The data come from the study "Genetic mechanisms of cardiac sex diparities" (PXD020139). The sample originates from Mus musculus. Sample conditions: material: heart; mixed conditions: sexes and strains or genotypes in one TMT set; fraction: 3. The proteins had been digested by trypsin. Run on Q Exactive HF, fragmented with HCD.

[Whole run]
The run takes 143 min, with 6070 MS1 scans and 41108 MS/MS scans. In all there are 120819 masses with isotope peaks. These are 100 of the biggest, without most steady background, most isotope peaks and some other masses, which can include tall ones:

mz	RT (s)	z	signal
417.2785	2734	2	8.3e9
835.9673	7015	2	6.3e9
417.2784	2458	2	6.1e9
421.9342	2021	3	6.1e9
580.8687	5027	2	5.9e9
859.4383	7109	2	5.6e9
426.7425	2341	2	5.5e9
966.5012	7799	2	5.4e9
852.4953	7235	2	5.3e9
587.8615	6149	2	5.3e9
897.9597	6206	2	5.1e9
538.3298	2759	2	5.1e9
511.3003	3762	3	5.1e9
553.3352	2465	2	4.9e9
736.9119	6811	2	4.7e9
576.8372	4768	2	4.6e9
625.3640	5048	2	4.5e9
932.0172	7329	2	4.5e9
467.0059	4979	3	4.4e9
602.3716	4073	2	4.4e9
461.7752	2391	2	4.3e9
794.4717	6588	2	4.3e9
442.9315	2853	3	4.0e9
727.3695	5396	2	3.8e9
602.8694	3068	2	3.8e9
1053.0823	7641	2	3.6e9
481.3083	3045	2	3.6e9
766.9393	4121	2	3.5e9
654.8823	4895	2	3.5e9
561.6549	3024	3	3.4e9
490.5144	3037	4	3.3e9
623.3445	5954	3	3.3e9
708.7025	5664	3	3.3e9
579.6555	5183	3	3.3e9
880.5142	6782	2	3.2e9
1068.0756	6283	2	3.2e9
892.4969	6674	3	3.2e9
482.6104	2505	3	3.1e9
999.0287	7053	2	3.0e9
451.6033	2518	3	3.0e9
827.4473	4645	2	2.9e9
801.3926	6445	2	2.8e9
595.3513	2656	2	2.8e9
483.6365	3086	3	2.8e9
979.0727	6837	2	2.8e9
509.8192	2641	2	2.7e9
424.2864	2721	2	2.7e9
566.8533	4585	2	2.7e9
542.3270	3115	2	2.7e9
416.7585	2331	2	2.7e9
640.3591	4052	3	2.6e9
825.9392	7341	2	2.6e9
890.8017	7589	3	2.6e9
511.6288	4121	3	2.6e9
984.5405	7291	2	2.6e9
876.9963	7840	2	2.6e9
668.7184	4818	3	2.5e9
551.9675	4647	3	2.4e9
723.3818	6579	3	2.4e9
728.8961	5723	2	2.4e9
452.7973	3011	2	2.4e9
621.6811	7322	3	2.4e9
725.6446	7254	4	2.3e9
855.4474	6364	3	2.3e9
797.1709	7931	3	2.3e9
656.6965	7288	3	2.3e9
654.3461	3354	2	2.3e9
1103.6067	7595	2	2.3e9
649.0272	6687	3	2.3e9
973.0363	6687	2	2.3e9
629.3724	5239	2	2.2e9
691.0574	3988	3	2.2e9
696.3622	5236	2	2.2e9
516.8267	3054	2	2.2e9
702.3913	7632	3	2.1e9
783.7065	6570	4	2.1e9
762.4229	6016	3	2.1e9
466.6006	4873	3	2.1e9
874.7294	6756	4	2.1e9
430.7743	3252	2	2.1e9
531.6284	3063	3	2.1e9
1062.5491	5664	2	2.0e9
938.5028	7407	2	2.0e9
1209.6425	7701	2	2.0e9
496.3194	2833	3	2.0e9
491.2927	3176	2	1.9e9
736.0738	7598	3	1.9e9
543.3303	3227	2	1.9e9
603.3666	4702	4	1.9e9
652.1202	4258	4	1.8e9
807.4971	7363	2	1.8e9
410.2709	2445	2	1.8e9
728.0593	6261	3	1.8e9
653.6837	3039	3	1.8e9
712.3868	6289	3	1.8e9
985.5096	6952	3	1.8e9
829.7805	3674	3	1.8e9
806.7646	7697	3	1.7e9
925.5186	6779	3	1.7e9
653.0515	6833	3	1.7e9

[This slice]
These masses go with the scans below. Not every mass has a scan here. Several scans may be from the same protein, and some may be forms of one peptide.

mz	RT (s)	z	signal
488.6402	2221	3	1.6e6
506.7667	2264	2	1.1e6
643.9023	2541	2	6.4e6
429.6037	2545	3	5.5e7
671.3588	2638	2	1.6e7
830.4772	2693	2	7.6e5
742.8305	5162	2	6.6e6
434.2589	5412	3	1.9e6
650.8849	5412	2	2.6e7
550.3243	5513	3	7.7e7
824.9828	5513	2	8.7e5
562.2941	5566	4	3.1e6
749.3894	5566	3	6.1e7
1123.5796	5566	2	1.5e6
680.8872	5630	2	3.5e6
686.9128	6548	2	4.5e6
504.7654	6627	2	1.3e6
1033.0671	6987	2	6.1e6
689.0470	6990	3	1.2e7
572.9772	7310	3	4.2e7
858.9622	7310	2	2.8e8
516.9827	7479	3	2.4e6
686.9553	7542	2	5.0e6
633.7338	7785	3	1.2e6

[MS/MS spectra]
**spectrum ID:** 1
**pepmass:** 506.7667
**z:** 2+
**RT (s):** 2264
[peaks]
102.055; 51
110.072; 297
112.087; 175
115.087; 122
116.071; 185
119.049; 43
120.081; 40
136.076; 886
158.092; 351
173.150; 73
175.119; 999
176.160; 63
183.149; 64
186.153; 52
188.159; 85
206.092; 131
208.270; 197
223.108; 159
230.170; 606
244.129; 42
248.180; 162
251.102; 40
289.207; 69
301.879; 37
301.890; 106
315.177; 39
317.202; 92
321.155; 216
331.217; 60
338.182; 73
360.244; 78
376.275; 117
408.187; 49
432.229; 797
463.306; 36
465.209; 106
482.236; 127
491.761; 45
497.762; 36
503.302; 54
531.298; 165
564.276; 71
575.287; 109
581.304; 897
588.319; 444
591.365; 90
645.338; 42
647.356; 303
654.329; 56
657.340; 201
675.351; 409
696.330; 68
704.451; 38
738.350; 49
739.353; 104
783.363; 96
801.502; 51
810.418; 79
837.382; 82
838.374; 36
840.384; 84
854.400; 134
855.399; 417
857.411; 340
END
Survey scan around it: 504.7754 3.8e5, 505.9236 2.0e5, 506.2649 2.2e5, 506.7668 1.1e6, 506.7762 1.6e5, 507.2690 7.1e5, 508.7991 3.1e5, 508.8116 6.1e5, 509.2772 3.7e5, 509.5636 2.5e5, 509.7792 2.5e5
Best hit: [+229.1629]-SDVGSYR
P(correct): 99%
Other contenders: none
Source protein: RelA-associated inhibitor (Ppp1r13l, Q5I1X5)
Marked peaks:
| m/z | ion |
|---|---|
| 112.09 | imm. R-NH3 |
| 136.08 | imm. Y |
| 158.09 | y1-NH3 |
| 175.12 | y1 |
| 223.11 | SY-CO internal |
| 230.17 | tag ion |
| 244.13 | VGS internal |
| 251.10 | SY internal |
| 289.21 | a1 |
| 317.20 | b1 |
| 321.16 | y2-NH3 |
| 338.18 | y2 |
| 408.19 | y3-NH3 |
| 432.23 | b2 |
| 465.21 | y4-NH3 |
| 482.24 | y4 |
| 497.76 | p-H2O²⁺ |
| 503.30 | a3 |
| 531.30 | b3 |
| 564.28 | y5-NH3 |
| 581.30 | y5 |
| 588.32 | b4 |
| 647.36 | a5 |
| 657.34 | b5-H2O |
| 675.35 | b5 |
| 696.33 | y6 |

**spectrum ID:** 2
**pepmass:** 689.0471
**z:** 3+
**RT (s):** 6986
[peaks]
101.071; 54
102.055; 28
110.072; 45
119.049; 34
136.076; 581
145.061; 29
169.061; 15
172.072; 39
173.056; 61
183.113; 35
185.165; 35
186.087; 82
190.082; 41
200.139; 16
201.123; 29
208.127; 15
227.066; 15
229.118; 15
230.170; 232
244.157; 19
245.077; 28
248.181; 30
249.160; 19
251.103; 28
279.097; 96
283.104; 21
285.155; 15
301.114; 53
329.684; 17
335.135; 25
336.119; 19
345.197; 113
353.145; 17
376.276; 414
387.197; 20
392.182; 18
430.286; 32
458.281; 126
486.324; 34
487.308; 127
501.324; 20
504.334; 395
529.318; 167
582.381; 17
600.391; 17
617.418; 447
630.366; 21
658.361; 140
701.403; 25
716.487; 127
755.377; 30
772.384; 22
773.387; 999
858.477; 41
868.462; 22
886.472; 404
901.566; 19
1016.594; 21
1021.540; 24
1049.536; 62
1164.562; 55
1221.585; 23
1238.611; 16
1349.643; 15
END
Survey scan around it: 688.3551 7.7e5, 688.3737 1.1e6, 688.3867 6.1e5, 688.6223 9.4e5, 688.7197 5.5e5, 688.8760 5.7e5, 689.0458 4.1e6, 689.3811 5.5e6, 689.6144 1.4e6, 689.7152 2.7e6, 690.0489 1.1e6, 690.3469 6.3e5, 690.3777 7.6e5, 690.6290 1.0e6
Best hit: [+229.1629]-DLAEDLYDGQVLQK[+229.1629]
P(correct): 99%
Other contenders: none
Source protein: Alpha-parvin (Parva, Q9EPC1)
Marked peaks:
| m/z | ion |
|---|---|
| 101.07 | imm. Q |
| 102.06 | imm. E |
| 136.08 | imm. Y |
| 145.06 | DG-CO internal |
| 173.06 | DG internal |
| 186.09 | GQ internal |
| 201.12 | DL-CO internal |
| 227.07 | ED-H2O internal |
| 229.12 | DL internal |
| 230.17 | tag ion |
| 244.16 | y2-NH3²⁺ |
| 245.08 | ED internal |
| 251.10 | YD-CO internal |
| 279.10 | YD internal |
| 285.16 | GQV internal |
| 301.11 | DGQ internal |
| 336.12 | YDG internal |
| 345.20 | b1 |
| 376.28 | y1 |
| 392.18 | DLY internal |
| 430.29 | a2 |
| 458.28 | b2 |
| 486.32 | y2-H2O |
| 487.31 | y2-NH3 |
| 501.32 | a3 |
| 504.33 | y2 |
| 529.32 | b3 |
| 600.39 | y3-NH3 |
| 617.42 | y3 |
| 630.37 | a4 |
| 658.36 | b4 |
| 716.49 | y4 |
| 755.38 | b5-H2O |
| 773.39 | b5 |
| 858.48 | a6 |
| 868.46 | b6-H2O |
| 886.47 | b6 |
| 901.57 | y6 |
| 1016.59 | y7 |
| 1021.54 | a7 |
| 1049.54 | b7 |
| 1164.56 | b8 |
| 1221.59 | b9 |
| 1349.64 | b10 |

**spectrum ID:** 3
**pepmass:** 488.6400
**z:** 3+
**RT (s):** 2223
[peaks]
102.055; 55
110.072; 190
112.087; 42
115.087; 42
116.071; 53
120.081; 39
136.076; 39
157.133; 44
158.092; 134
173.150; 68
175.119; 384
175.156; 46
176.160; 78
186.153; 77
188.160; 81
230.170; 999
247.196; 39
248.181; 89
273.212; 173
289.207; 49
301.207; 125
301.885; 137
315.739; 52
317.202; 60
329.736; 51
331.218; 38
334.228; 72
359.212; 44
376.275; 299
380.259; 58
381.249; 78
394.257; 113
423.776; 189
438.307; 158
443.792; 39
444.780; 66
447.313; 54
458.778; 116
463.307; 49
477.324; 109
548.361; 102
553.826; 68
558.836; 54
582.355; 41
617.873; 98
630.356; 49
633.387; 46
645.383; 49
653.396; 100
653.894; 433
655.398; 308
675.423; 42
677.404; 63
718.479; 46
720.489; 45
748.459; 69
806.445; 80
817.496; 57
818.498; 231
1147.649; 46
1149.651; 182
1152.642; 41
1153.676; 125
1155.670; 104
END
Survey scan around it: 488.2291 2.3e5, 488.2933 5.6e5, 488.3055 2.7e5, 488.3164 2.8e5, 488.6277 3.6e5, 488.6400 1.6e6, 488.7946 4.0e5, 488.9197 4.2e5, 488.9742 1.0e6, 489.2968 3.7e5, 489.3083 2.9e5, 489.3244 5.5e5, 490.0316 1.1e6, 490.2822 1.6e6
Best hit: [+229.1629]-AK[+229.1629]EEATK[+229.1629]
P(correct): 99%
Other contenders: none
Source protein: E3 ubiquitin-protein ligase RBBP6 (Rbbp6, P97868)
Marked peaks:
| m/z | ion |
|---|---|
| 102.06 | imm. E |
| 230.17 | tag ion |
| 273.21 | a1 |
| 301.21 | b1 |
| 329.74 | b2²⁺ |
| 376.28 | y1 |
| 394.26 | b3²⁺ |
| 458.78 | b4²⁺ |
| 477.32 | y2 |
| 548.36 | y3 |
| 582.36 | y6²⁺ |
| 677.40 | y4 |
| 806.45 | y5 |

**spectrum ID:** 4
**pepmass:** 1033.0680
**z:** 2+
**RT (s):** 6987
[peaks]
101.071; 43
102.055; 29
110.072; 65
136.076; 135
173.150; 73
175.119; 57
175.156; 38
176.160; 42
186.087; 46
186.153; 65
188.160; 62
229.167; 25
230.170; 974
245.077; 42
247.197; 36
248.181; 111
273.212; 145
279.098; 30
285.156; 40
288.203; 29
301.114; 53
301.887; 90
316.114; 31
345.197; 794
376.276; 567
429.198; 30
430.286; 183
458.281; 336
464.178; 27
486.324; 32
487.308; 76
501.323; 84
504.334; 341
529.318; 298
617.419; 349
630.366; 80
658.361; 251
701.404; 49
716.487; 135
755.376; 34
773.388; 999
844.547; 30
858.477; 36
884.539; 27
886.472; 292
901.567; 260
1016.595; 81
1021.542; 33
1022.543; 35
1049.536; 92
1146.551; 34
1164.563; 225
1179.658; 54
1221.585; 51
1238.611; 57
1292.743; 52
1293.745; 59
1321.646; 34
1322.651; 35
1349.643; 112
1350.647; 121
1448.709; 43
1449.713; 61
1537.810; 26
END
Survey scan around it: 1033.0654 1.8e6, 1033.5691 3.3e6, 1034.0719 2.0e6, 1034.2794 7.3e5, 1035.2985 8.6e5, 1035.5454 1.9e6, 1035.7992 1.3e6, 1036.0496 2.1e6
Same neutral mass as scan 2, in a different charge state and at about the same time. Recurring here: that scan's b9, b10, y1, y2, y3, y4, y6 and y7.
Best hit: [+229.1629]-DLAEDLYDGQVLQK[+229.1629]
P(correct): 99%
Other contenders: none
Source protein: Alpha-parvin (Parva, Q9EPC1)
Marked peaks:
| m/z | ion |
|---|---|
| 101.07 | imm. Q |
| 102.06 | imm. E |
| 136.08 | imm. Y |
| 186.09 | GQ internal |
| 230.17 | tag ion |
| 245.08 | ED internal |
| 279.10 | YD internal |
| 285.16 | GQV internal |
| 301.11 | DGQ internal |
| 316.11 | AED internal |
| 345.20 | b1 |
| 376.28 | y1 |
| 429.20 | LAED internal |
| 430.29 | a2 |
| 458.28 | b2 |
| 464.18 | YDGQ internal |
| 486.32 | y2-H2O |
| 487.31 | y2-NH3 |
| 501.32 | a3 |
| 504.33 | y2 |
| 529.32 | b3 |
| 617.42 | y3 |
| 630.37 | a4 |
| 658.36 | b4 |
| 716.49 | y4 |
| 755.38 | b5-H2O |
| 773.39 | b5 |
| 844.55 | y5 |
| 858.48 | a6 |
| 884.54 | y6-NH3 |
| 886.47 | b6 |
| 901.57 | y6 |
| 1016.60 | y7 |
| 1021.54 | a7 |
| 1022.54 | a7+i |
| 1049.54 | b7 |
| 1146.55 | b8-H2O |
| 1164.56 | b8 |
| 1179.66 | y8 |
| 1221.59 | b9 |
| 1292.74 | y9 |
| 1293.75 | y9+i |
| 1321.65 | a10 |
| 1322.65 | a10+i |
| 1349.64 | b10 |
| 1350.65 | b10+i |
| 1448.71 | b11 |
| 1449.71 | b11+i |

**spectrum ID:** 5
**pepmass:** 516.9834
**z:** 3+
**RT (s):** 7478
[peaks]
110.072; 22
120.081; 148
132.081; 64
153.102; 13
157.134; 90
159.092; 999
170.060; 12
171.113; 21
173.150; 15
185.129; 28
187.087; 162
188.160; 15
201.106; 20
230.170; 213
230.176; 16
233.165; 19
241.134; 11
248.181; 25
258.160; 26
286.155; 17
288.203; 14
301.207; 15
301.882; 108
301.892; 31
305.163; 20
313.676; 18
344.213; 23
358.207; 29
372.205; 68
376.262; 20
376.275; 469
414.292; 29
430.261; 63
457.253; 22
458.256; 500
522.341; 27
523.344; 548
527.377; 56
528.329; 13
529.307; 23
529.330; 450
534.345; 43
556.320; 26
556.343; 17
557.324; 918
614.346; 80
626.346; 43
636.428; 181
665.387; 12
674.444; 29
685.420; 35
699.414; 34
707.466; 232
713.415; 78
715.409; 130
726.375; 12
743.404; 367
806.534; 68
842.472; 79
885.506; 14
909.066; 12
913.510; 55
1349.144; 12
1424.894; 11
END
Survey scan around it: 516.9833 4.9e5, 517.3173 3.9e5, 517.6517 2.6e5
Best hit: [+229.1629]-GGNVWVALFK[+229.1629]
P(correct): 99%
Other contenders: none
Source protein: Collagen alpha-1(VIII) chain (Col8a1, Q00780)
Marked peaks:
| m/z | ion |
|---|---|
| 120.08 | imm. F |
| 157.13 | AL-CO internal |
| 159.09 | imm. W |
| 171.11 | VA internal |
| 185.13 | AL internal |
| 230.17 | tag ion |
| 258.16 | VW-CO internal |
| 286.16 | VW internal |
| 344.21 | b2 |
| 376.28 | y1 |
| 430.26 | a3 |
| 458.26 | b3 |
| 523.34 | y2 |
| 529.33 | a4 |
| 557.32 | b4 |
| 636.43 | y3 |
| 707.47 | y4 |
| 715.41 | a5 |
| 726.38 | b5-NH3 |
| 743.40 | b5 |
| 806.53 | y5 |
| 842.47 | b6 |
| 913.51 | b7 |

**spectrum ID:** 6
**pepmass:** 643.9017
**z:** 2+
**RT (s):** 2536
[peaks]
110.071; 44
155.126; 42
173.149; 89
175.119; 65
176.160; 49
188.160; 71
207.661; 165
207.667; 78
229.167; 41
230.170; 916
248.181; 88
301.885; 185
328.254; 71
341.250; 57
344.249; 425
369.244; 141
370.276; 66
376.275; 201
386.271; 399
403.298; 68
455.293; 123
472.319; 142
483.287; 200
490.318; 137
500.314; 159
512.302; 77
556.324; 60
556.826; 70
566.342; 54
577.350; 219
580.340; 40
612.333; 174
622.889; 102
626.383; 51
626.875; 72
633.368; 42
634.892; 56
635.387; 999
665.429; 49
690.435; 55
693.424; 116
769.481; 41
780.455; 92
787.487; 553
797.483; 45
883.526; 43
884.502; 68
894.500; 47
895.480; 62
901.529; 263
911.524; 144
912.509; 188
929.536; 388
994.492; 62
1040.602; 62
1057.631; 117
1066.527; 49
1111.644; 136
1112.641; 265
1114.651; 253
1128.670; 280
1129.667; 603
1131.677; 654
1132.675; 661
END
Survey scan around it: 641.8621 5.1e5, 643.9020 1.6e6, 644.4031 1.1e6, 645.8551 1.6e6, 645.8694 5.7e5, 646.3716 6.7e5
Best hit: [+229.1629]-RNPLSNK[+229.1629]
P(correct): 99%
Other contenders: none
Source protein: Dehydrogenase/reductase SDR family member 4 (Dhrs4, Q99LB2)
Marked peaks:
| m/z | ion |
|---|---|
| 230.17 | tag ion |
| 376.28 | y1 |
| 386.27 | b1 |
| 472.32 | a2 |
| 483.29 | b2-NH3 |
| 490.32 | y2 |
| 500.31 | b2 |
| 577.35 | y3 |
| 580.34 | b3-NH3 |
| 634.89 | p-H2O²⁺ |
| 635.39 | p-NH3²⁺ |
| 690.44 | y4 |
| 693.42 | b4-NH3 |
| 769.48 | y5-H2O |
| 780.46 | b5-NH3 |
| 787.49 | y5 |
| 797.48 | b5 |
| 883.53 | y6-H2O |
| 884.50 | y6-NH3 |
| 894.50 | b6-NH3 |
| 901.53 | y6 |
| 911.52 | b6 |

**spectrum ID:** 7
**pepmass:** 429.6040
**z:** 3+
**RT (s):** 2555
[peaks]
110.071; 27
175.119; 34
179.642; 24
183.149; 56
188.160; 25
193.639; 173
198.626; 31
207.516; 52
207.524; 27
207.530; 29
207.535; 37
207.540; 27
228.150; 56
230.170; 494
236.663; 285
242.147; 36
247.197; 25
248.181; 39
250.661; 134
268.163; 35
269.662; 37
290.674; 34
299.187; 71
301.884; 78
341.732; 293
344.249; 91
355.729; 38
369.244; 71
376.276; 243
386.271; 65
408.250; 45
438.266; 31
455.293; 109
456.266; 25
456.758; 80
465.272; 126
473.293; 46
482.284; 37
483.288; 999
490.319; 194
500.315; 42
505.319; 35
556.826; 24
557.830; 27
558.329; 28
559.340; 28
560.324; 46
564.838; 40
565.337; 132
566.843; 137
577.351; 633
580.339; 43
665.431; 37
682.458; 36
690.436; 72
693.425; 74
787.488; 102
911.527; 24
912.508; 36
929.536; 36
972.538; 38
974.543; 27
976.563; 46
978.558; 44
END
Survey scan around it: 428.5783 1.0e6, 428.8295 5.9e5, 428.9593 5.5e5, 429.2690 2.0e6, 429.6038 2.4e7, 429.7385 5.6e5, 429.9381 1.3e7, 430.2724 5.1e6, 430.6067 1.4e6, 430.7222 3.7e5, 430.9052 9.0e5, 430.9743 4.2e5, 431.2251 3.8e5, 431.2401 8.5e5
Same neutral mass as scan 6, in a different charge state and at about the same time. The peaks in common include that scan's b1, b2, b6, y1, y2, y3, y4 and y5.
Best hit: [+229.1629]-RNPLSNK[+229.1629]
P(correct): 99%
Other contenders: none
Source protein: Dehydrogenase/reductase SDR family member 4 (Dhrs4, Q99LB2)
Marked peaks:
| m/z | ion |
|---|---|
| 193.64 | b1²⁺ |
| 230.17 | tag ion |
| 242.15 | b2-NH3²⁺ |
| 250.66 | b2²⁺ |
| 290.67 | b3-NH3²⁺ |
| 299.19 | b3²⁺ |
| 355.73 | b4²⁺ |
| 376.28 | y1 |
| 386.27 | b1 |
| 456.27 | b6²⁺ |
| 473.29 | y2-NH3 |
| 483.29 | b2-NH3 |
| 490.32 | y2 |
| 500.32 | b2 |
| 559.34 | y3-H2O |
| 560.32 | y3-NH3 |
| 577.35 | y3 |
| 580.34 | b3-NH3 |
| 690.44 | y4 |
| 693.43 | b4-NH3 |
| 787.49 | y5 |
| 911.53 | b6 |

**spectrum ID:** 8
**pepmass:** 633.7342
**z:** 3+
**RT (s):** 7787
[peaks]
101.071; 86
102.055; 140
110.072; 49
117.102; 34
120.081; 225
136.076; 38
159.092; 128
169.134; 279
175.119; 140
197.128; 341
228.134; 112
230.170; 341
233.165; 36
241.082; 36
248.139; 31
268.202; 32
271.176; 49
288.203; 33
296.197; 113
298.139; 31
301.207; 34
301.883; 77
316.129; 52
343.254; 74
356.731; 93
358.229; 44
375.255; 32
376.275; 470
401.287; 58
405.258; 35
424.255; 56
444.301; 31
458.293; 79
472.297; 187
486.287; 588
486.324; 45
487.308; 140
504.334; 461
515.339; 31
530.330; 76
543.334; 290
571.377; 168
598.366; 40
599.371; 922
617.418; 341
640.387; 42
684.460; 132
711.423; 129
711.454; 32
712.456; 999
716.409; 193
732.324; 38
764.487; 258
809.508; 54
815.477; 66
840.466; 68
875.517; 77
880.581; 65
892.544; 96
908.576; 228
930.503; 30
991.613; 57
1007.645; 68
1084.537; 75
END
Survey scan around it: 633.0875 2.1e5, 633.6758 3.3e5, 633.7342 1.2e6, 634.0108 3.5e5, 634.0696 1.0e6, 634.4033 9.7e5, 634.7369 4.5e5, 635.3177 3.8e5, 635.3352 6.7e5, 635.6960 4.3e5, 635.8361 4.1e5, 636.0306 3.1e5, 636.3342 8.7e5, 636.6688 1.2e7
Best hit: [+229.1629]-AGQLLPVVQFLQK[+229.1629]
P(correct): 99%
Other contenders: none
Source protein: Periodic tryptophan protein 2 homolog (Pwp2, Q8BU03)
Marked peaks:
| m/z | ion |
|---|---|
| 101.07 | imm. Q |
| 120.08 | imm. F |
| 169.13 | PV-CO internal |
| 197.13 | PV internal |
| 228.13 | VQ internal |
| 230.17 | tag ion |
| 296.20 | PVV internal |
| 301.21 | b1 |
| 358.23 | b2 |
| 376.28 | y1 |
| 424.26 | PVVQ internal |
| 458.29 | a3 |
| 486.29 | b3 |
| 486.32 | y2-H2O |
| 487.31 | y2-NH3 |
| 504.33 | y2 |
| 571.38 | a4 |
| 599.37 | b4 |
| 617.42 | y3 |
| 684.46 | a5 |
| 712.46 | b5 |
| 764.49 | y4 |
| 809.51 | b6 |
| 875.52 | y5-NH3 |
| 880.58 | a7 |
| 892.54 | y5 |
| 908.58 | b7 |
| 991.61 | y6 |
| 1007.65 | b8 |

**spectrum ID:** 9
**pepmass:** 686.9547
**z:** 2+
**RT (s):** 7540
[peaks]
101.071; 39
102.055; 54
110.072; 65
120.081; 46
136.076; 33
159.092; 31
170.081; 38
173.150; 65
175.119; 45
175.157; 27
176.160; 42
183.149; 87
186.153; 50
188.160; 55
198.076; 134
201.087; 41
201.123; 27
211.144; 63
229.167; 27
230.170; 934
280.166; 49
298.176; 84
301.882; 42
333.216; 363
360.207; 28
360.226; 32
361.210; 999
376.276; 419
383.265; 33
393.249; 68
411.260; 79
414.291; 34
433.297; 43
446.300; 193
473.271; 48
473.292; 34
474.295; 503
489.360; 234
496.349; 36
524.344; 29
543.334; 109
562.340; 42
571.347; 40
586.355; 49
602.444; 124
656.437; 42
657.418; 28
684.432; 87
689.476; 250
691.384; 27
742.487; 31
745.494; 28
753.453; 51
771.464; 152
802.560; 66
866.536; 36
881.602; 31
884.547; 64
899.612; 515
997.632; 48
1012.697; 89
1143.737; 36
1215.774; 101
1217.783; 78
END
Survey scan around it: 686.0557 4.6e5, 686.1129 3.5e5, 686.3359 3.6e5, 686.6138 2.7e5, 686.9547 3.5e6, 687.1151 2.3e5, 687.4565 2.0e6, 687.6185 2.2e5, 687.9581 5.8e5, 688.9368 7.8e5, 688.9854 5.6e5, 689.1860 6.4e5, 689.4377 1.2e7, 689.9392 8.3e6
Best hit: [+229.1629]-MLPLSLLK[+229.1629]
P(correct): 99%
Other contenders: none
Source protein: U6 snRNA-associated Sm-like protein LSm4 (Lsm4, Q9QXA5)
Marked peaks:
| m/z | ion |
|---|---|
| 183.15 | LP-CO internal |
| 201.12 | LS internal |
| 211.14 | LP internal |
| 230.17 | tag ion |
| 280.17 | PLS-H2O internal |
| 298.18 | PLS internal |
| 333.22 | a1 |
| 361.21 | b1 |
| 376.28 | y1 |
| 411.26 | LPLS internal |
| 446.30 | a2 |
| 474.30 | b2 |
| 489.36 | y2 |
| 524.34 | PLSLL internal |
| 571.35 | b3 |
| 602.44 | y3 |
| 656.44 | a4 |
| 684.43 | b4 |
| 689.48 | y4 |
| 753.45 | b5-H2O |
| 771.46 | b5 |
| 802.56 | y5 |
| 866.54 | b6-H2O |
| 881.60 | y6-H2O |
| 884.55 | b6 |
| 899.61 | y6 |
| 997.63 | b7 |
| 1012.70 | y7 |

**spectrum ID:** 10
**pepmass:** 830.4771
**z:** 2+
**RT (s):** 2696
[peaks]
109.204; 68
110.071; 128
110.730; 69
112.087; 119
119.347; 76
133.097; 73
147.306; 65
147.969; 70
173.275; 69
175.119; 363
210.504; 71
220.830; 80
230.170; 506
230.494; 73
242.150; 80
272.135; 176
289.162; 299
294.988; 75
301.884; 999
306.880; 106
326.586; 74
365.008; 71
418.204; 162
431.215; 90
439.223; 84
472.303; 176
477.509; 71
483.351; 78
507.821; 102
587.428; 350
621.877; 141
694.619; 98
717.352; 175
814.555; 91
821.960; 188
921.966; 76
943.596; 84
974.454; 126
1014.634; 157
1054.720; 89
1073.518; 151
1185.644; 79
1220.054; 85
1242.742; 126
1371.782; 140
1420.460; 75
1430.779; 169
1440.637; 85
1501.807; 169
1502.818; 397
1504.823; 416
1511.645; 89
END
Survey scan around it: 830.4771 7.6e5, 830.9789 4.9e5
Best hit: [+229.1629]-K[+229.1629]VQEAVEENR
P(correct): 99%
Other contenders: none
Source protein: Glycerol kinase (Gk, Q64516)
Marked peaks:
| m/z | ion |
|---|---|
| 112.09 | imm. R-NH3 |
| 175.12 | y1 |
| 230.17 | tag ion |
| 272.14 | y2-NH3 |
| 289.16 | y2 |
| 418.20 | y3 |
| 507.82 | b5²⁺ |
| 587.43 | b1 |
| 621.88 | b7²⁺ |
| 717.35 | y6 |
| 814.56 | b3 |
| 821.96 | p-NH3²⁺ |
| 943.60 | b4 |
| 974.45 | y8 |
| 1014.63 | b5 |
| 1073.52 | y9 |
| 1242.74 | b7 |
| 1371.78 | b8 |

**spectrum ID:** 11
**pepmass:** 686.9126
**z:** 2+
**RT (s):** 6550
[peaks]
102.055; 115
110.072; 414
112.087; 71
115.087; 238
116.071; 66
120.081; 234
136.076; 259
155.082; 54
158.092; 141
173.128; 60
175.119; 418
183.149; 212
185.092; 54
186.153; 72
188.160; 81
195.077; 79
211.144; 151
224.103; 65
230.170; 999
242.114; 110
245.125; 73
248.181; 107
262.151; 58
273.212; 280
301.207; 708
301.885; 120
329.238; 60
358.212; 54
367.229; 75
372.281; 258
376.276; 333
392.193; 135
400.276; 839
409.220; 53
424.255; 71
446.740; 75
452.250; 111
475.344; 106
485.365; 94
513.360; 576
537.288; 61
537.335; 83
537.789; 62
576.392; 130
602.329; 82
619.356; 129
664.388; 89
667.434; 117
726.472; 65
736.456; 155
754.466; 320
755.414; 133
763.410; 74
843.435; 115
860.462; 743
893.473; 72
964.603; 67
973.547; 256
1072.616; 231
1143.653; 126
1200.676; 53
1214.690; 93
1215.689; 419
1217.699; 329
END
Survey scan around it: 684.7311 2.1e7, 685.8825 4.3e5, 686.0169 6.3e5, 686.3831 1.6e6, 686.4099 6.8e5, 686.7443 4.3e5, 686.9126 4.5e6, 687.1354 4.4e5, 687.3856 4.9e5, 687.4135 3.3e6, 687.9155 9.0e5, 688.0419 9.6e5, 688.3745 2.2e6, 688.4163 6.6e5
Best hit: [+229.1629]-AVLPGSPIFSR
P(correct): 99%
Other contenders: none
Source protein: RelA-associated inhibitor (Ppp1r13l, Q5I1X5)
Marked peaks:
| m/z | ion |
|---|---|
| 112.09 | imm. R-NH3 |
| 120.08 | imm. F |
| 155.08 | PG internal |
| 158.09 | y1-NH3 |
| 175.12 | y1 |
| 183.15 | LP-CO internal |
| 185.09 | SP internal |
| 211.14 | LP internal |
| 224.10 | PGS-H2O internal |
| 230.17 | tag ion |
| 242.11 | PGS internal |
| 245.13 | y2-NH3 |
| 262.15 | y2 |
| 273.21 | a1 |
| 301.21 | b1 |
| 358.21 | PIF internal |
| 372.28 | a2 |
| 392.19 | y3-NH3 |
| 400.28 | b2 |
| 409.22 | y3 |
| 452.25 | PGSPI internal |
| 485.37 | a3 |
| 513.36 | b3 |
| 602.33 | y5-NH3 |
| 619.36 | y5 |
| 667.43 | b5 |
| 726.47 | a6 |
| 736.46 | b6-H2O |
| 754.47 | b6 |
| 763.41 | y7 |
| 843.44 | y8-NH3 |
| 860.46 | y8 |
| 964.60 | b8 |
| 973.55 | y9 |
| 1072.62 | y10 |

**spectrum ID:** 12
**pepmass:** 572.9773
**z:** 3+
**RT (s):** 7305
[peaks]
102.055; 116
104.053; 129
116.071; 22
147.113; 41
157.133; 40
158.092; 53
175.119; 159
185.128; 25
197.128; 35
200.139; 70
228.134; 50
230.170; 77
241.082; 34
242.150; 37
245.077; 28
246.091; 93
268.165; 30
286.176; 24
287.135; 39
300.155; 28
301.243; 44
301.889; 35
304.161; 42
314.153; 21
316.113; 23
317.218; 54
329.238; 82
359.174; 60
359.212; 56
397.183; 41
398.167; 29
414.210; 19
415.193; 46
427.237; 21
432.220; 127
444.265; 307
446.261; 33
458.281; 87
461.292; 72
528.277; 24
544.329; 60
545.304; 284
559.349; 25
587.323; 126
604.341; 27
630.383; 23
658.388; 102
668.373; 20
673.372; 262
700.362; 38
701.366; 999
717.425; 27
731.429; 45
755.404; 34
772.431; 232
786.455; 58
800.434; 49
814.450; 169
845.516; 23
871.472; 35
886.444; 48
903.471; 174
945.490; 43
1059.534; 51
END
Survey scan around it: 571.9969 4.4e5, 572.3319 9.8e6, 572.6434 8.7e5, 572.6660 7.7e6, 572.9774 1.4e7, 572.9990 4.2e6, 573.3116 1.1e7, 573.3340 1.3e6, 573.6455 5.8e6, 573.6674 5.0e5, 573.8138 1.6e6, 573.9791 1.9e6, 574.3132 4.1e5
Best hit: [+229.1629]-VDQEIMNIIQER
P(correct): 99%
Other contenders: none
Source protein: NADH dehydrogenase [ubiquinone] 1 beta subcomplex subunit 10 (Ndufb10, Q9DCS9)
Marked peaks:
| m/z | ion |
|---|---|
| 102.06 | imm. E |
| 104.05 | imm. M |
| 158.09 | y1-NH3 |
| 175.12 | y1 |
| 200.14 | NI-CO internal |
| 228.13 | NI internal |
| 230.17 | tag ion |
| 242.15 | IQ internal |
| 246.09 | MN internal |
| 287.14 | y2-NH3 |
| 301.24 | a1 |
| 304.16 | y2 |
| 329.24 | b1 |
| 359.17 | IMN internal |
| 414.21 | y3-H2O |
| 415.19 | y3-NH3 |
| 432.22 | y3 |
| 444.27 | b2 |
| 528.28 | y4-NH3 |
| 544.33 | a3 |
| 545.30 | y4 |
| 658.39 | y5 |
| 673.37 | a4 |
| 701.37 | b4 |
| 755.40 | y6-NH3 |
| 772.43 | y6 |
| 786.46 | a5 |
| 814.45 | b5 |
| 886.44 | y7-NH3 |
| 903.47 | y7 |
| 945.49 | b6 |
| 1059.53 | b7 |

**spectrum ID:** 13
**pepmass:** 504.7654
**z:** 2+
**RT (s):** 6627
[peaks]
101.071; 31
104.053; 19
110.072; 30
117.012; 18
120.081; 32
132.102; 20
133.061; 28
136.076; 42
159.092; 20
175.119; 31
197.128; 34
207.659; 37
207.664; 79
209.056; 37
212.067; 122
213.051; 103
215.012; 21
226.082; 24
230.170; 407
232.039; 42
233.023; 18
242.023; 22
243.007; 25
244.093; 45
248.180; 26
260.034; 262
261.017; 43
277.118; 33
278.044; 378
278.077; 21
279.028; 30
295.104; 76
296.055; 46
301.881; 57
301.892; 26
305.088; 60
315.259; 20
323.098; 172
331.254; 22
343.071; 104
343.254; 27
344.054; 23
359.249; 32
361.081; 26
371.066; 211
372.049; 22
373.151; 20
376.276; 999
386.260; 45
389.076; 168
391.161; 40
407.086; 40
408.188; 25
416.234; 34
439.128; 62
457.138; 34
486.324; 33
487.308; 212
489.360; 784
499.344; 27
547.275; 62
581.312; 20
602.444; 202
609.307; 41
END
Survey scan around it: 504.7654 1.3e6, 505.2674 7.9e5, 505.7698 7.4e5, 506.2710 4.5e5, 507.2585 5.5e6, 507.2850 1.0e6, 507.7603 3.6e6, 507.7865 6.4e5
Best hit: none found

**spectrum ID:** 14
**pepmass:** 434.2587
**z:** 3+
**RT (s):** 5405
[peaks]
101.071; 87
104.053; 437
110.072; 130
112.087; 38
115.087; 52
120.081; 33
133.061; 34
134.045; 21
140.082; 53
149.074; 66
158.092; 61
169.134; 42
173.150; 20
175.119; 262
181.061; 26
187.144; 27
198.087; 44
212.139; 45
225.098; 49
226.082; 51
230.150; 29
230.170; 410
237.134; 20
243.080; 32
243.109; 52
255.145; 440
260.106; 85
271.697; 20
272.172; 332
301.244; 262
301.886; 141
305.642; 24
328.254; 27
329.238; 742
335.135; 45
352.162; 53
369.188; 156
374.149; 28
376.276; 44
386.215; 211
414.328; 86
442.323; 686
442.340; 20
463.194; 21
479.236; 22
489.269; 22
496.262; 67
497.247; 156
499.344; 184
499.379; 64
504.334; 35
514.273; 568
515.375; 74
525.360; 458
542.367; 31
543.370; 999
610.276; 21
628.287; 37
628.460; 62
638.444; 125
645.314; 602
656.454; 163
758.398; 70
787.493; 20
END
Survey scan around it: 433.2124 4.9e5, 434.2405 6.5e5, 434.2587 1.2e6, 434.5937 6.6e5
Best hit: [+229.1629]-VITIMQNPR
P(correct): 99%
Other contenders: none
Source protein: Small ribosomal subunit protein uS13 (Rps18, P62270)
Marked peaks:
| m/z | ion |
|---|---|
| 101.07 | imm. Q |
| 104.05 | imm. M |
| 112.09 | imm. R-NH3 |
| 158.09 | y1-NH3 |
| 175.12 | y1 |
| 230.17 | tag ion |
| 243.11 | QN internal |
| 255.15 | y2-NH3 |
| 260.11 | MQ internal |
| 272.17 | y2 |
| 301.24 | a1 |
| 329.24 | b1 |
| 369.19 | y3-NH3 |
| 374.15 | MQN internal |
| 386.22 | y3 |
| 414.33 | a2 |
| 442.32 | b2 |
| 496.26 | y4-H2O |
| 497.25 | y4-NH3 |
| 514.27 | y4 |
| 515.38 | a3 |
| 525.36 | b3-H2O |
| 543.37 | b3 |
| 628.29 | y5-NH3 |
| 628.46 | a4 |
| 638.44 | b4-H2O |
| 645.31 | y5 |
| 656.45 | b4 |
| 758.40 | y6 |
| 787.49 | b5 |

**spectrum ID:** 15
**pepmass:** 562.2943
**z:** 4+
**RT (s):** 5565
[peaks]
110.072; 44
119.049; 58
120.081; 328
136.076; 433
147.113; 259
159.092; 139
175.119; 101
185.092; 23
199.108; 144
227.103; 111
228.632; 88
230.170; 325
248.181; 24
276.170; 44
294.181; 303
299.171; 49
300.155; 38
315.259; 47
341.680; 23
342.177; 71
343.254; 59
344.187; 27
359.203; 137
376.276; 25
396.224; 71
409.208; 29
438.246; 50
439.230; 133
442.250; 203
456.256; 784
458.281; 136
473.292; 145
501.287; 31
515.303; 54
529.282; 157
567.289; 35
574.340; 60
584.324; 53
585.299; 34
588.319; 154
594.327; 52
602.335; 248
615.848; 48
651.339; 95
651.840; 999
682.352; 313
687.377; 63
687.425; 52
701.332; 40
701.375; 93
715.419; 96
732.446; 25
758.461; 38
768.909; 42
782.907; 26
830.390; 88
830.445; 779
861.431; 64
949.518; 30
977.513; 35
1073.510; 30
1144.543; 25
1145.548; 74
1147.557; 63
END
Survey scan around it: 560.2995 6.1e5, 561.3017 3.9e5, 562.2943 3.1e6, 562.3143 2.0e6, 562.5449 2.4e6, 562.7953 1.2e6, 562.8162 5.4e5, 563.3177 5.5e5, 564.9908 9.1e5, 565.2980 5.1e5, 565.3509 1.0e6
Best hit: [+229.1629]-PDSWDK[+229.1629]DVYPEPPSR
P(correct): 99%
Other contenders: none
Source protein: NADH dehydrogenase [ubiquinone] 1 beta subcomplex subunit 10 (Ndufb10, Q9DCS9)
Marked peaks:
| m/z | ion |
|---|---|
| 136.08 | imm. Y |
| 159.09 | imm. W |
| 175.12 | y1 |
| 185.09 | PS internal |
| 199.11 | PE-CO internal |
| 227.10 | PE internal |
| 228.63 | y4²⁺ |
| 230.17 | tag ion |
| 341.68 | y6²⁺ |
| 342.18 | y3-NH3 |
| 359.20 | y3 |
| 438.25 | y4-H2O |
| 439.23 | y4-NH3 |
| 442.25 | b2 |
| 456.26 | y4 |
| 473.29 | DK[+229.1629] internal |
| 501.29 | a3 |
| 529.28 | b3 |
| 567.29 | y5-H2O |
| 585.30 | y5 |
| 588.32 | DK[+229.1629]D internal |
| 594.33 | b6²⁺ |
| 651.84 | b7²⁺ |
| 682.35 | y6 |
| 701.38 | b8²⁺ |
| 782.91 | b9²⁺ |
| 830.39 | b5 |

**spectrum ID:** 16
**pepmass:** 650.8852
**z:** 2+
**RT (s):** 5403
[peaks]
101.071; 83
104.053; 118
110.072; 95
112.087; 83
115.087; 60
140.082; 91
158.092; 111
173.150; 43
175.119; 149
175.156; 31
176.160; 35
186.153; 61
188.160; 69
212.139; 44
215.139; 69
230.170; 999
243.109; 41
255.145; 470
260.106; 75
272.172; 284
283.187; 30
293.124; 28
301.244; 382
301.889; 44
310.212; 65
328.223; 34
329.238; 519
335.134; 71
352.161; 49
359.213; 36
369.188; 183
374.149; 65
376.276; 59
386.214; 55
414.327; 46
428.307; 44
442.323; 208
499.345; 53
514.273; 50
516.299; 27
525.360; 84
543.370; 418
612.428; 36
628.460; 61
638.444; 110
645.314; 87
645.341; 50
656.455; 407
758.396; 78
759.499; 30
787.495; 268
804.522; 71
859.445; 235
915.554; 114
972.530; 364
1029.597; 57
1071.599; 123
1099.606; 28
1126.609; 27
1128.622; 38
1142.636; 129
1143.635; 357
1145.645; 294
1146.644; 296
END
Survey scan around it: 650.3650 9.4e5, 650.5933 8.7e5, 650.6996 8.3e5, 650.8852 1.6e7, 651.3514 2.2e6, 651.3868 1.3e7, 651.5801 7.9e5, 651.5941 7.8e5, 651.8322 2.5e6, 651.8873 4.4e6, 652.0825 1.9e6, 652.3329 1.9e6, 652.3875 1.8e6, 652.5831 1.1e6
Same neutral mass as scan 14, in a different charge state and at about the same time. The peaks in common include scan 14's b4, b5, y1, y2, y3, y4, y5 and y6.
Best hit: [+229.1629]-VITIMQNPR
P(correct): 99%
Other contenders: none
Source protein: Small ribosomal subunit protein uS13 (Rps18, P62270)
Marked peaks:
| m/z | ion |
|---|---|
| 101.07 | imm. Q |
| 104.05 | imm. M |
| 112.09 | imm. R-NH3 |
| 158.09 | y1-NH3 |
| 175.12 | y1 |
| 215.14 | IT internal |
| 230.17 | tag ion |
| 243.11 | QN internal |
| 255.15 | y2-NH3 |
| 260.11 | MQ internal |
| 272.17 | y2 |
| 301.24 | a1 |
| 310.21 | ITI-H2O internal |
| 328.22 | ITI internal |
| 329.24 | b1 |
| 369.19 | y3-NH3 |
| 374.15 | MQN internal |
| 386.21 | y3 |
| 414.33 | a2 |
| 442.32 | b2 |
| 514.27 | y4 |
| 525.36 | b3-H2O |
| 543.37 | b3 |
| 628.46 | a4 |
| 638.44 | b4-H2O |
| 645.31 | y5 |
| 656.46 | b4 |
| 758.40 | y6 |
| 759.50 | a5 |
| 787.50 | b5 |
| 859.45 | y7 |
| 915.55 | b6 |
| 972.53 | y8 |
| 1029.60 | b7 |

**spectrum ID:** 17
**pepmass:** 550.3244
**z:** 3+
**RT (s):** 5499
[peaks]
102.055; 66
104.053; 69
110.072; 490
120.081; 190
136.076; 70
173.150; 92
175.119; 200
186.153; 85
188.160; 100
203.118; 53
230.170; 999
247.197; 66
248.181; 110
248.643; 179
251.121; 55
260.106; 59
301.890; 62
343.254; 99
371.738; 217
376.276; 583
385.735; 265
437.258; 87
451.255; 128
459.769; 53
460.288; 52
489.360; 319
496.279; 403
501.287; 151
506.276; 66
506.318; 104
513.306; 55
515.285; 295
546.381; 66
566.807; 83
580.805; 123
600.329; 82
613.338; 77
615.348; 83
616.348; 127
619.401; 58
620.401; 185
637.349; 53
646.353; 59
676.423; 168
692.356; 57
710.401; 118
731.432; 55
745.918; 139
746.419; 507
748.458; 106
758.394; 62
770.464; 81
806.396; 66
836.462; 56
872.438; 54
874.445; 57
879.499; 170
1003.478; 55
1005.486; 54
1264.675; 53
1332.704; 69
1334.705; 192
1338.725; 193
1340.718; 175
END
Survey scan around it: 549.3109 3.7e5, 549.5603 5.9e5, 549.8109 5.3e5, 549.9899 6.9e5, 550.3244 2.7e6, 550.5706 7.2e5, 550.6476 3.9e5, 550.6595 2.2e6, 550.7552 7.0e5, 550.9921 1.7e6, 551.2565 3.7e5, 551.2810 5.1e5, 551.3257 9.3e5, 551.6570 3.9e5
Best hit: [+229.1629]-QDMLALQMIK[+229.1629]
P(correct): 90%
Other contenders: none
Source protein: Phosphatidylinositol 4-phosphate 3-kinase C2 domain-containing subunit alpha (Pik3c2a, Q61194)
Marked peaks:
| m/z | ion |
|---|---|
| 104.05 | imm. M |
| 230.17 | tag ion |
| 376.28 | y1 |
| 489.36 | y2 |
| 620.40 | y3 |
| 731.43 | y4-NH3 |
| 748.46 | y4 |

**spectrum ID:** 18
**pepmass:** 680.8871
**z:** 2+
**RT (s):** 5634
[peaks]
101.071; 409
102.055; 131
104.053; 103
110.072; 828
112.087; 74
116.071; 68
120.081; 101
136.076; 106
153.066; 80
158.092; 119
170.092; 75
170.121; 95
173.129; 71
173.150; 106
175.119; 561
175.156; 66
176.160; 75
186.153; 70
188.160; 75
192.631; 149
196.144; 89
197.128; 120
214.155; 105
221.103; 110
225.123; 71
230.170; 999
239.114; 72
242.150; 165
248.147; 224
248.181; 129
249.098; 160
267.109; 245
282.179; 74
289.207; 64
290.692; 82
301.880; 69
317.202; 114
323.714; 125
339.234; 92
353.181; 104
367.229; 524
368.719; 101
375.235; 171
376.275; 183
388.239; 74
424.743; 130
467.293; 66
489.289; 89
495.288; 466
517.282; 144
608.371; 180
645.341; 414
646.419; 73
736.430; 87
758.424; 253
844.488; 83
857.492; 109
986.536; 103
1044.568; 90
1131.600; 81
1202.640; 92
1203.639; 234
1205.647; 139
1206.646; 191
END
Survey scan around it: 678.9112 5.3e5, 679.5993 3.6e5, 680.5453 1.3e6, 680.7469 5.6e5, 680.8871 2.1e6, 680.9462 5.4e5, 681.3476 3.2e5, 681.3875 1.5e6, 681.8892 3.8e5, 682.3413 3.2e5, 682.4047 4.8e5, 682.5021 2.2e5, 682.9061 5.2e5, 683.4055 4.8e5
Best hit: [+229.1629]-SAEQIVESIR
P(correct): 99%
Other contenders: none
Source protein: Protein SCO2 homolog, mitochondrial (Sco2, Q8VCL2)
Marked peaks:
| m/z | ion |
|---|---|
| 101.07 | imm. Q |
| 102.06 | imm. E |
| 112.09 | imm. R-NH3 |
| 158.09 | y1-NH3 |
| 175.12 | y1 |
| 230.17 | tag ion |
| 289.21 | a1 |
| 317.20 | b1 |
| 375.24 | y3 |
| 388.24 | b2 |
| 489.29 | a3 |
| 517.28 | b3 |
| 645.34 | b4 |
| 758.42 | b5 |
| 844.49 | y7 |
| 857.49 | b6 |
| 986.54 | b7 |
| 1044.57 | y9 |

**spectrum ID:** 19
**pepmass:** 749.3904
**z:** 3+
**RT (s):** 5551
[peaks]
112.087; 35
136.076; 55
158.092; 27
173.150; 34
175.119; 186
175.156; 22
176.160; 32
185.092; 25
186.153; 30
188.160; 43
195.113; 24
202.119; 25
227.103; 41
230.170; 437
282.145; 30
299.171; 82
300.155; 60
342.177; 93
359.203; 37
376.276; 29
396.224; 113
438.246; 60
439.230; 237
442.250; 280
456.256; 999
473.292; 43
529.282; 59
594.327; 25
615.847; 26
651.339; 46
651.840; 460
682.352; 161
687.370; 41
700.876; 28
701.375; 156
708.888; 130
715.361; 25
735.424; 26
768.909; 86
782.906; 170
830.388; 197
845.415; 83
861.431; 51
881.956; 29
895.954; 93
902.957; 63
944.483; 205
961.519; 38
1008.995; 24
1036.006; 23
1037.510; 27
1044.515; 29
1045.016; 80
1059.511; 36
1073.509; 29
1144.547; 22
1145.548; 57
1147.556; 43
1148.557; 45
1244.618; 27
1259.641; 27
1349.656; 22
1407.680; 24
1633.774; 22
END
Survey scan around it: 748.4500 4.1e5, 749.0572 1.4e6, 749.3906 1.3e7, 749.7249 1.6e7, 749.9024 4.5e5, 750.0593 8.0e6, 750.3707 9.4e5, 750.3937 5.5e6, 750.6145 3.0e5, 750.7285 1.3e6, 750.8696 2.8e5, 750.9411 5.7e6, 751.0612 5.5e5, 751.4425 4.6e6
Same neutral mass as scan 15, in a different charge state and at about the same time. Shared peaks include that scan's b6²⁺, b7²⁺, b8²⁺, b9²⁺, y1, y3, y4 and y6.
Best hit: [+229.1629]-PDSWDK[+229.1629]DVYPEPPSR
P(correct): 99%
Other contenders: none
Source protein: NADH dehydrogenase [ubiquinone] 1 beta subcomplex subunit 10 (Ndufb10, Q9DCS9)
Marked peaks:
| m/z | ion |
|---|---|
| 112.09 | imm. R-NH3 |
| 136.08 | imm. Y |
| 158.09 | y1-NH3 |
| 175.12 | y1 |
| 185.09 | PS internal |
| 195.11 | PP internal |
| 227.10 | PE internal |
| 230.17 | tag ion |
| 282.15 | PPS internal |
| 342.18 | y3-NH3 |
| 359.20 | y3 |
| 438.25 | y4-H2O |
| 439.23 | y4-NH3 |
| 442.25 | b2 |
| 456.26 | y4 |
| 473.29 | DK[+229.1629] internal |
| 529.28 | b3 |
| 594.33 | b6²⁺ |
| 651.84 | b7²⁺ |
| 682.35 | y6 |
| 687.37 | a4 |
| 701.38 | b8²⁺ |
| 708.89 | y10²⁺ |
| 715.36 | b4 |
| 735.42 | K[+229.1629]DVY internal |
| 782.91 | b9²⁺ |
| 830.39 | b5 |
| 845.42 | y7 |
| 895.95 | b11²⁺ |
| 902.96 | y13²⁺ |
| 944.48 | y8 |
| 1059.51 | y9 |

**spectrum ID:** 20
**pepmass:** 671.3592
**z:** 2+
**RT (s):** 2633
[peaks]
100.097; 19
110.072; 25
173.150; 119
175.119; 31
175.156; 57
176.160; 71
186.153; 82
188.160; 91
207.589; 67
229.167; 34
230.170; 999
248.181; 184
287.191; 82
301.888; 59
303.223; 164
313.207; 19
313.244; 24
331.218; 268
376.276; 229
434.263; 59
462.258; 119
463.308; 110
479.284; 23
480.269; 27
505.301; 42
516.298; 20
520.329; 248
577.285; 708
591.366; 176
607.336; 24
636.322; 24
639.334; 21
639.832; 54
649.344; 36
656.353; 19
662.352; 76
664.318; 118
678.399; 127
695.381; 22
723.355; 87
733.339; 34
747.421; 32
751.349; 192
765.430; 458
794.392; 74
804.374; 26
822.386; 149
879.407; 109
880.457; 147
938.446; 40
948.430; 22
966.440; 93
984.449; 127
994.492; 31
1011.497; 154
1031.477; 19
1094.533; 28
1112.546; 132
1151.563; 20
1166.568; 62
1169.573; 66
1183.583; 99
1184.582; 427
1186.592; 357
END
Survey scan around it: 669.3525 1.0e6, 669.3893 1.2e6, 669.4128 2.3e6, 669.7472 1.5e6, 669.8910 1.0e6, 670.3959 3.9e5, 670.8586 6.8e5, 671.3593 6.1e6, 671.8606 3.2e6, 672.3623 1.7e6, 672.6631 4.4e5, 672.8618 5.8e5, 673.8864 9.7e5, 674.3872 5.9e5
Best hit: [+229.1629]-TMDSSAGSK[+229.1629]
P(correct): 99%
Other contenders: none
Source protein: DnaJ homolog subfamily A member 3, mitochondrial (Dnaja3, Q99M87)
Marked peaks:
| m/z | ion |
|---|---|
| 230.17 | tag ion |
| 303.22 | a1 |
| 331.22 | b1 |
| 376.28 | y1 |
| 434.26 | a2 |
| 462.26 | b2 |
| 463.31 | y2 |
| 520.33 | y3 |
| 577.29 | b3 |
| 591.37 | y4 |
| 636.32 | a4 |
| 662.35 | p-H2O²⁺ |
| 664.32 | b4 |
| 678.40 | y5 |
| 723.36 | a5 |
| 733.34 | b5-H2O |
| 747.42 | y6-H2O |
| 751.35 | b5 |
| 765.43 | y6 |
| 794.39 | a6 |
| 804.37 | b6-H2O |
| 822.39 | b6 |
| 879.41 | b7 |
| 880.46 | y7 |
| 938.45 | a8 |
| 948.43 | b8-H2O |
| 966.44 | b8 |
| 1011.50 | y8 |

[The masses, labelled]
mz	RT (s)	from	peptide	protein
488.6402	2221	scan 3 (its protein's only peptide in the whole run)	[+229.1629]-AK[+229.1629]EEATK[+229.1629]	Rbbp6 (rests on one peptide)
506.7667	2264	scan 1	[+229.1629]-SDVGSYR	Ppp1r13l
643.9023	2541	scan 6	[+229.1629]-RNPLSNK[+229.1629]	Dhrs4
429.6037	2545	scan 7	[+229.1629]-RNPLSNK[+229.1629]	Dhrs4
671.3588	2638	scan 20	[+229.1629]-TMDSSAGSK[+229.1629]	Dnaja3
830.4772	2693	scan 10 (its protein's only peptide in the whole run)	[+229.1629]-K[+229.1629]VQEAVEENR	Gk (rests on one peptide)
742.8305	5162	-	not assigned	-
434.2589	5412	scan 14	[+229.1629]-VITIMQNPR	Rps18
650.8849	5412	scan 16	[+229.1629]-VITIMQNPR	Rps18
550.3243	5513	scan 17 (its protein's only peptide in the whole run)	[+229.1629]-QDMLALQMIK[+229.1629]	Pik3c2a (rests on one peptide)
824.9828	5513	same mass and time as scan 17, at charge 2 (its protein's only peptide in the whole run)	[+229.1629]-QDMLALQMIK[+229.1629]	Pik3c2a (rests on one peptide)
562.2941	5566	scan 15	[+229.1629]-PDSWDK[+229.1629]DVYPEPPSR	Ndufb10
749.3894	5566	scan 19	[+229.1629]-PDSWDK[+229.1629]DVYPEPPSR	Ndufb10
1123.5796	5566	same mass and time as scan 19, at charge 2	[+229.1629]-PDSWDK[+229.1629]DVYPEPPSR	Ndufb10
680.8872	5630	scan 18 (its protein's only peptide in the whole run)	[+229.1629]-SAEQIVESIR	Sco2 (rests on one peptide)
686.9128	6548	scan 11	[+229.1629]-AVLPGSPIFSR	Ppp1r13l
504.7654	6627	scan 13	not assigned	-
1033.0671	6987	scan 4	[+229.1629]-DLAEDLYDGQVLQK[+229.1629]	Parva
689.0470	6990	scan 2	[+229.1629]-DLAEDLYDGQVLQK[+229.1629]	Parva
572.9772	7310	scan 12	[+229.1629]-VDQEIMNIIQER	Ndufb10
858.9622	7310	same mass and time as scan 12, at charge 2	[+229.1629]-VDQEIMNIIQER	Ndufb10
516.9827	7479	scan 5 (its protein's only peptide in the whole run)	[+229.1629]-GGNVWVALFK[+229.1629]	Col8a1 (rests on one peptide)
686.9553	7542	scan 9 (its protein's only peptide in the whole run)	[+229.1629]-MLPLSLLK[+229.1629]	Lsm4 (rests on one peptide)
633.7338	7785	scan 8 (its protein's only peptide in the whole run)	[+229.1629]-AGQLLPVVQFLQK[+229.1629]	Pwp2 (rests on one peptide)

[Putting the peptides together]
- Scans 1 and 11: 2 peptides of RelA-associated inhibitor (Ppp1r13l, Q5I1X5). These scans cover residues 323-329 and 389-399 of its 824 residues.
- Scans 12, 15 and 19: 2 peptides of NADH dehydrogenase [ubiquinone] 1 beta subcomplex subunit 10 (Ndufb10, Q9DCS9). These scans cover residues 2-16 and 98-109 of its 176 residues.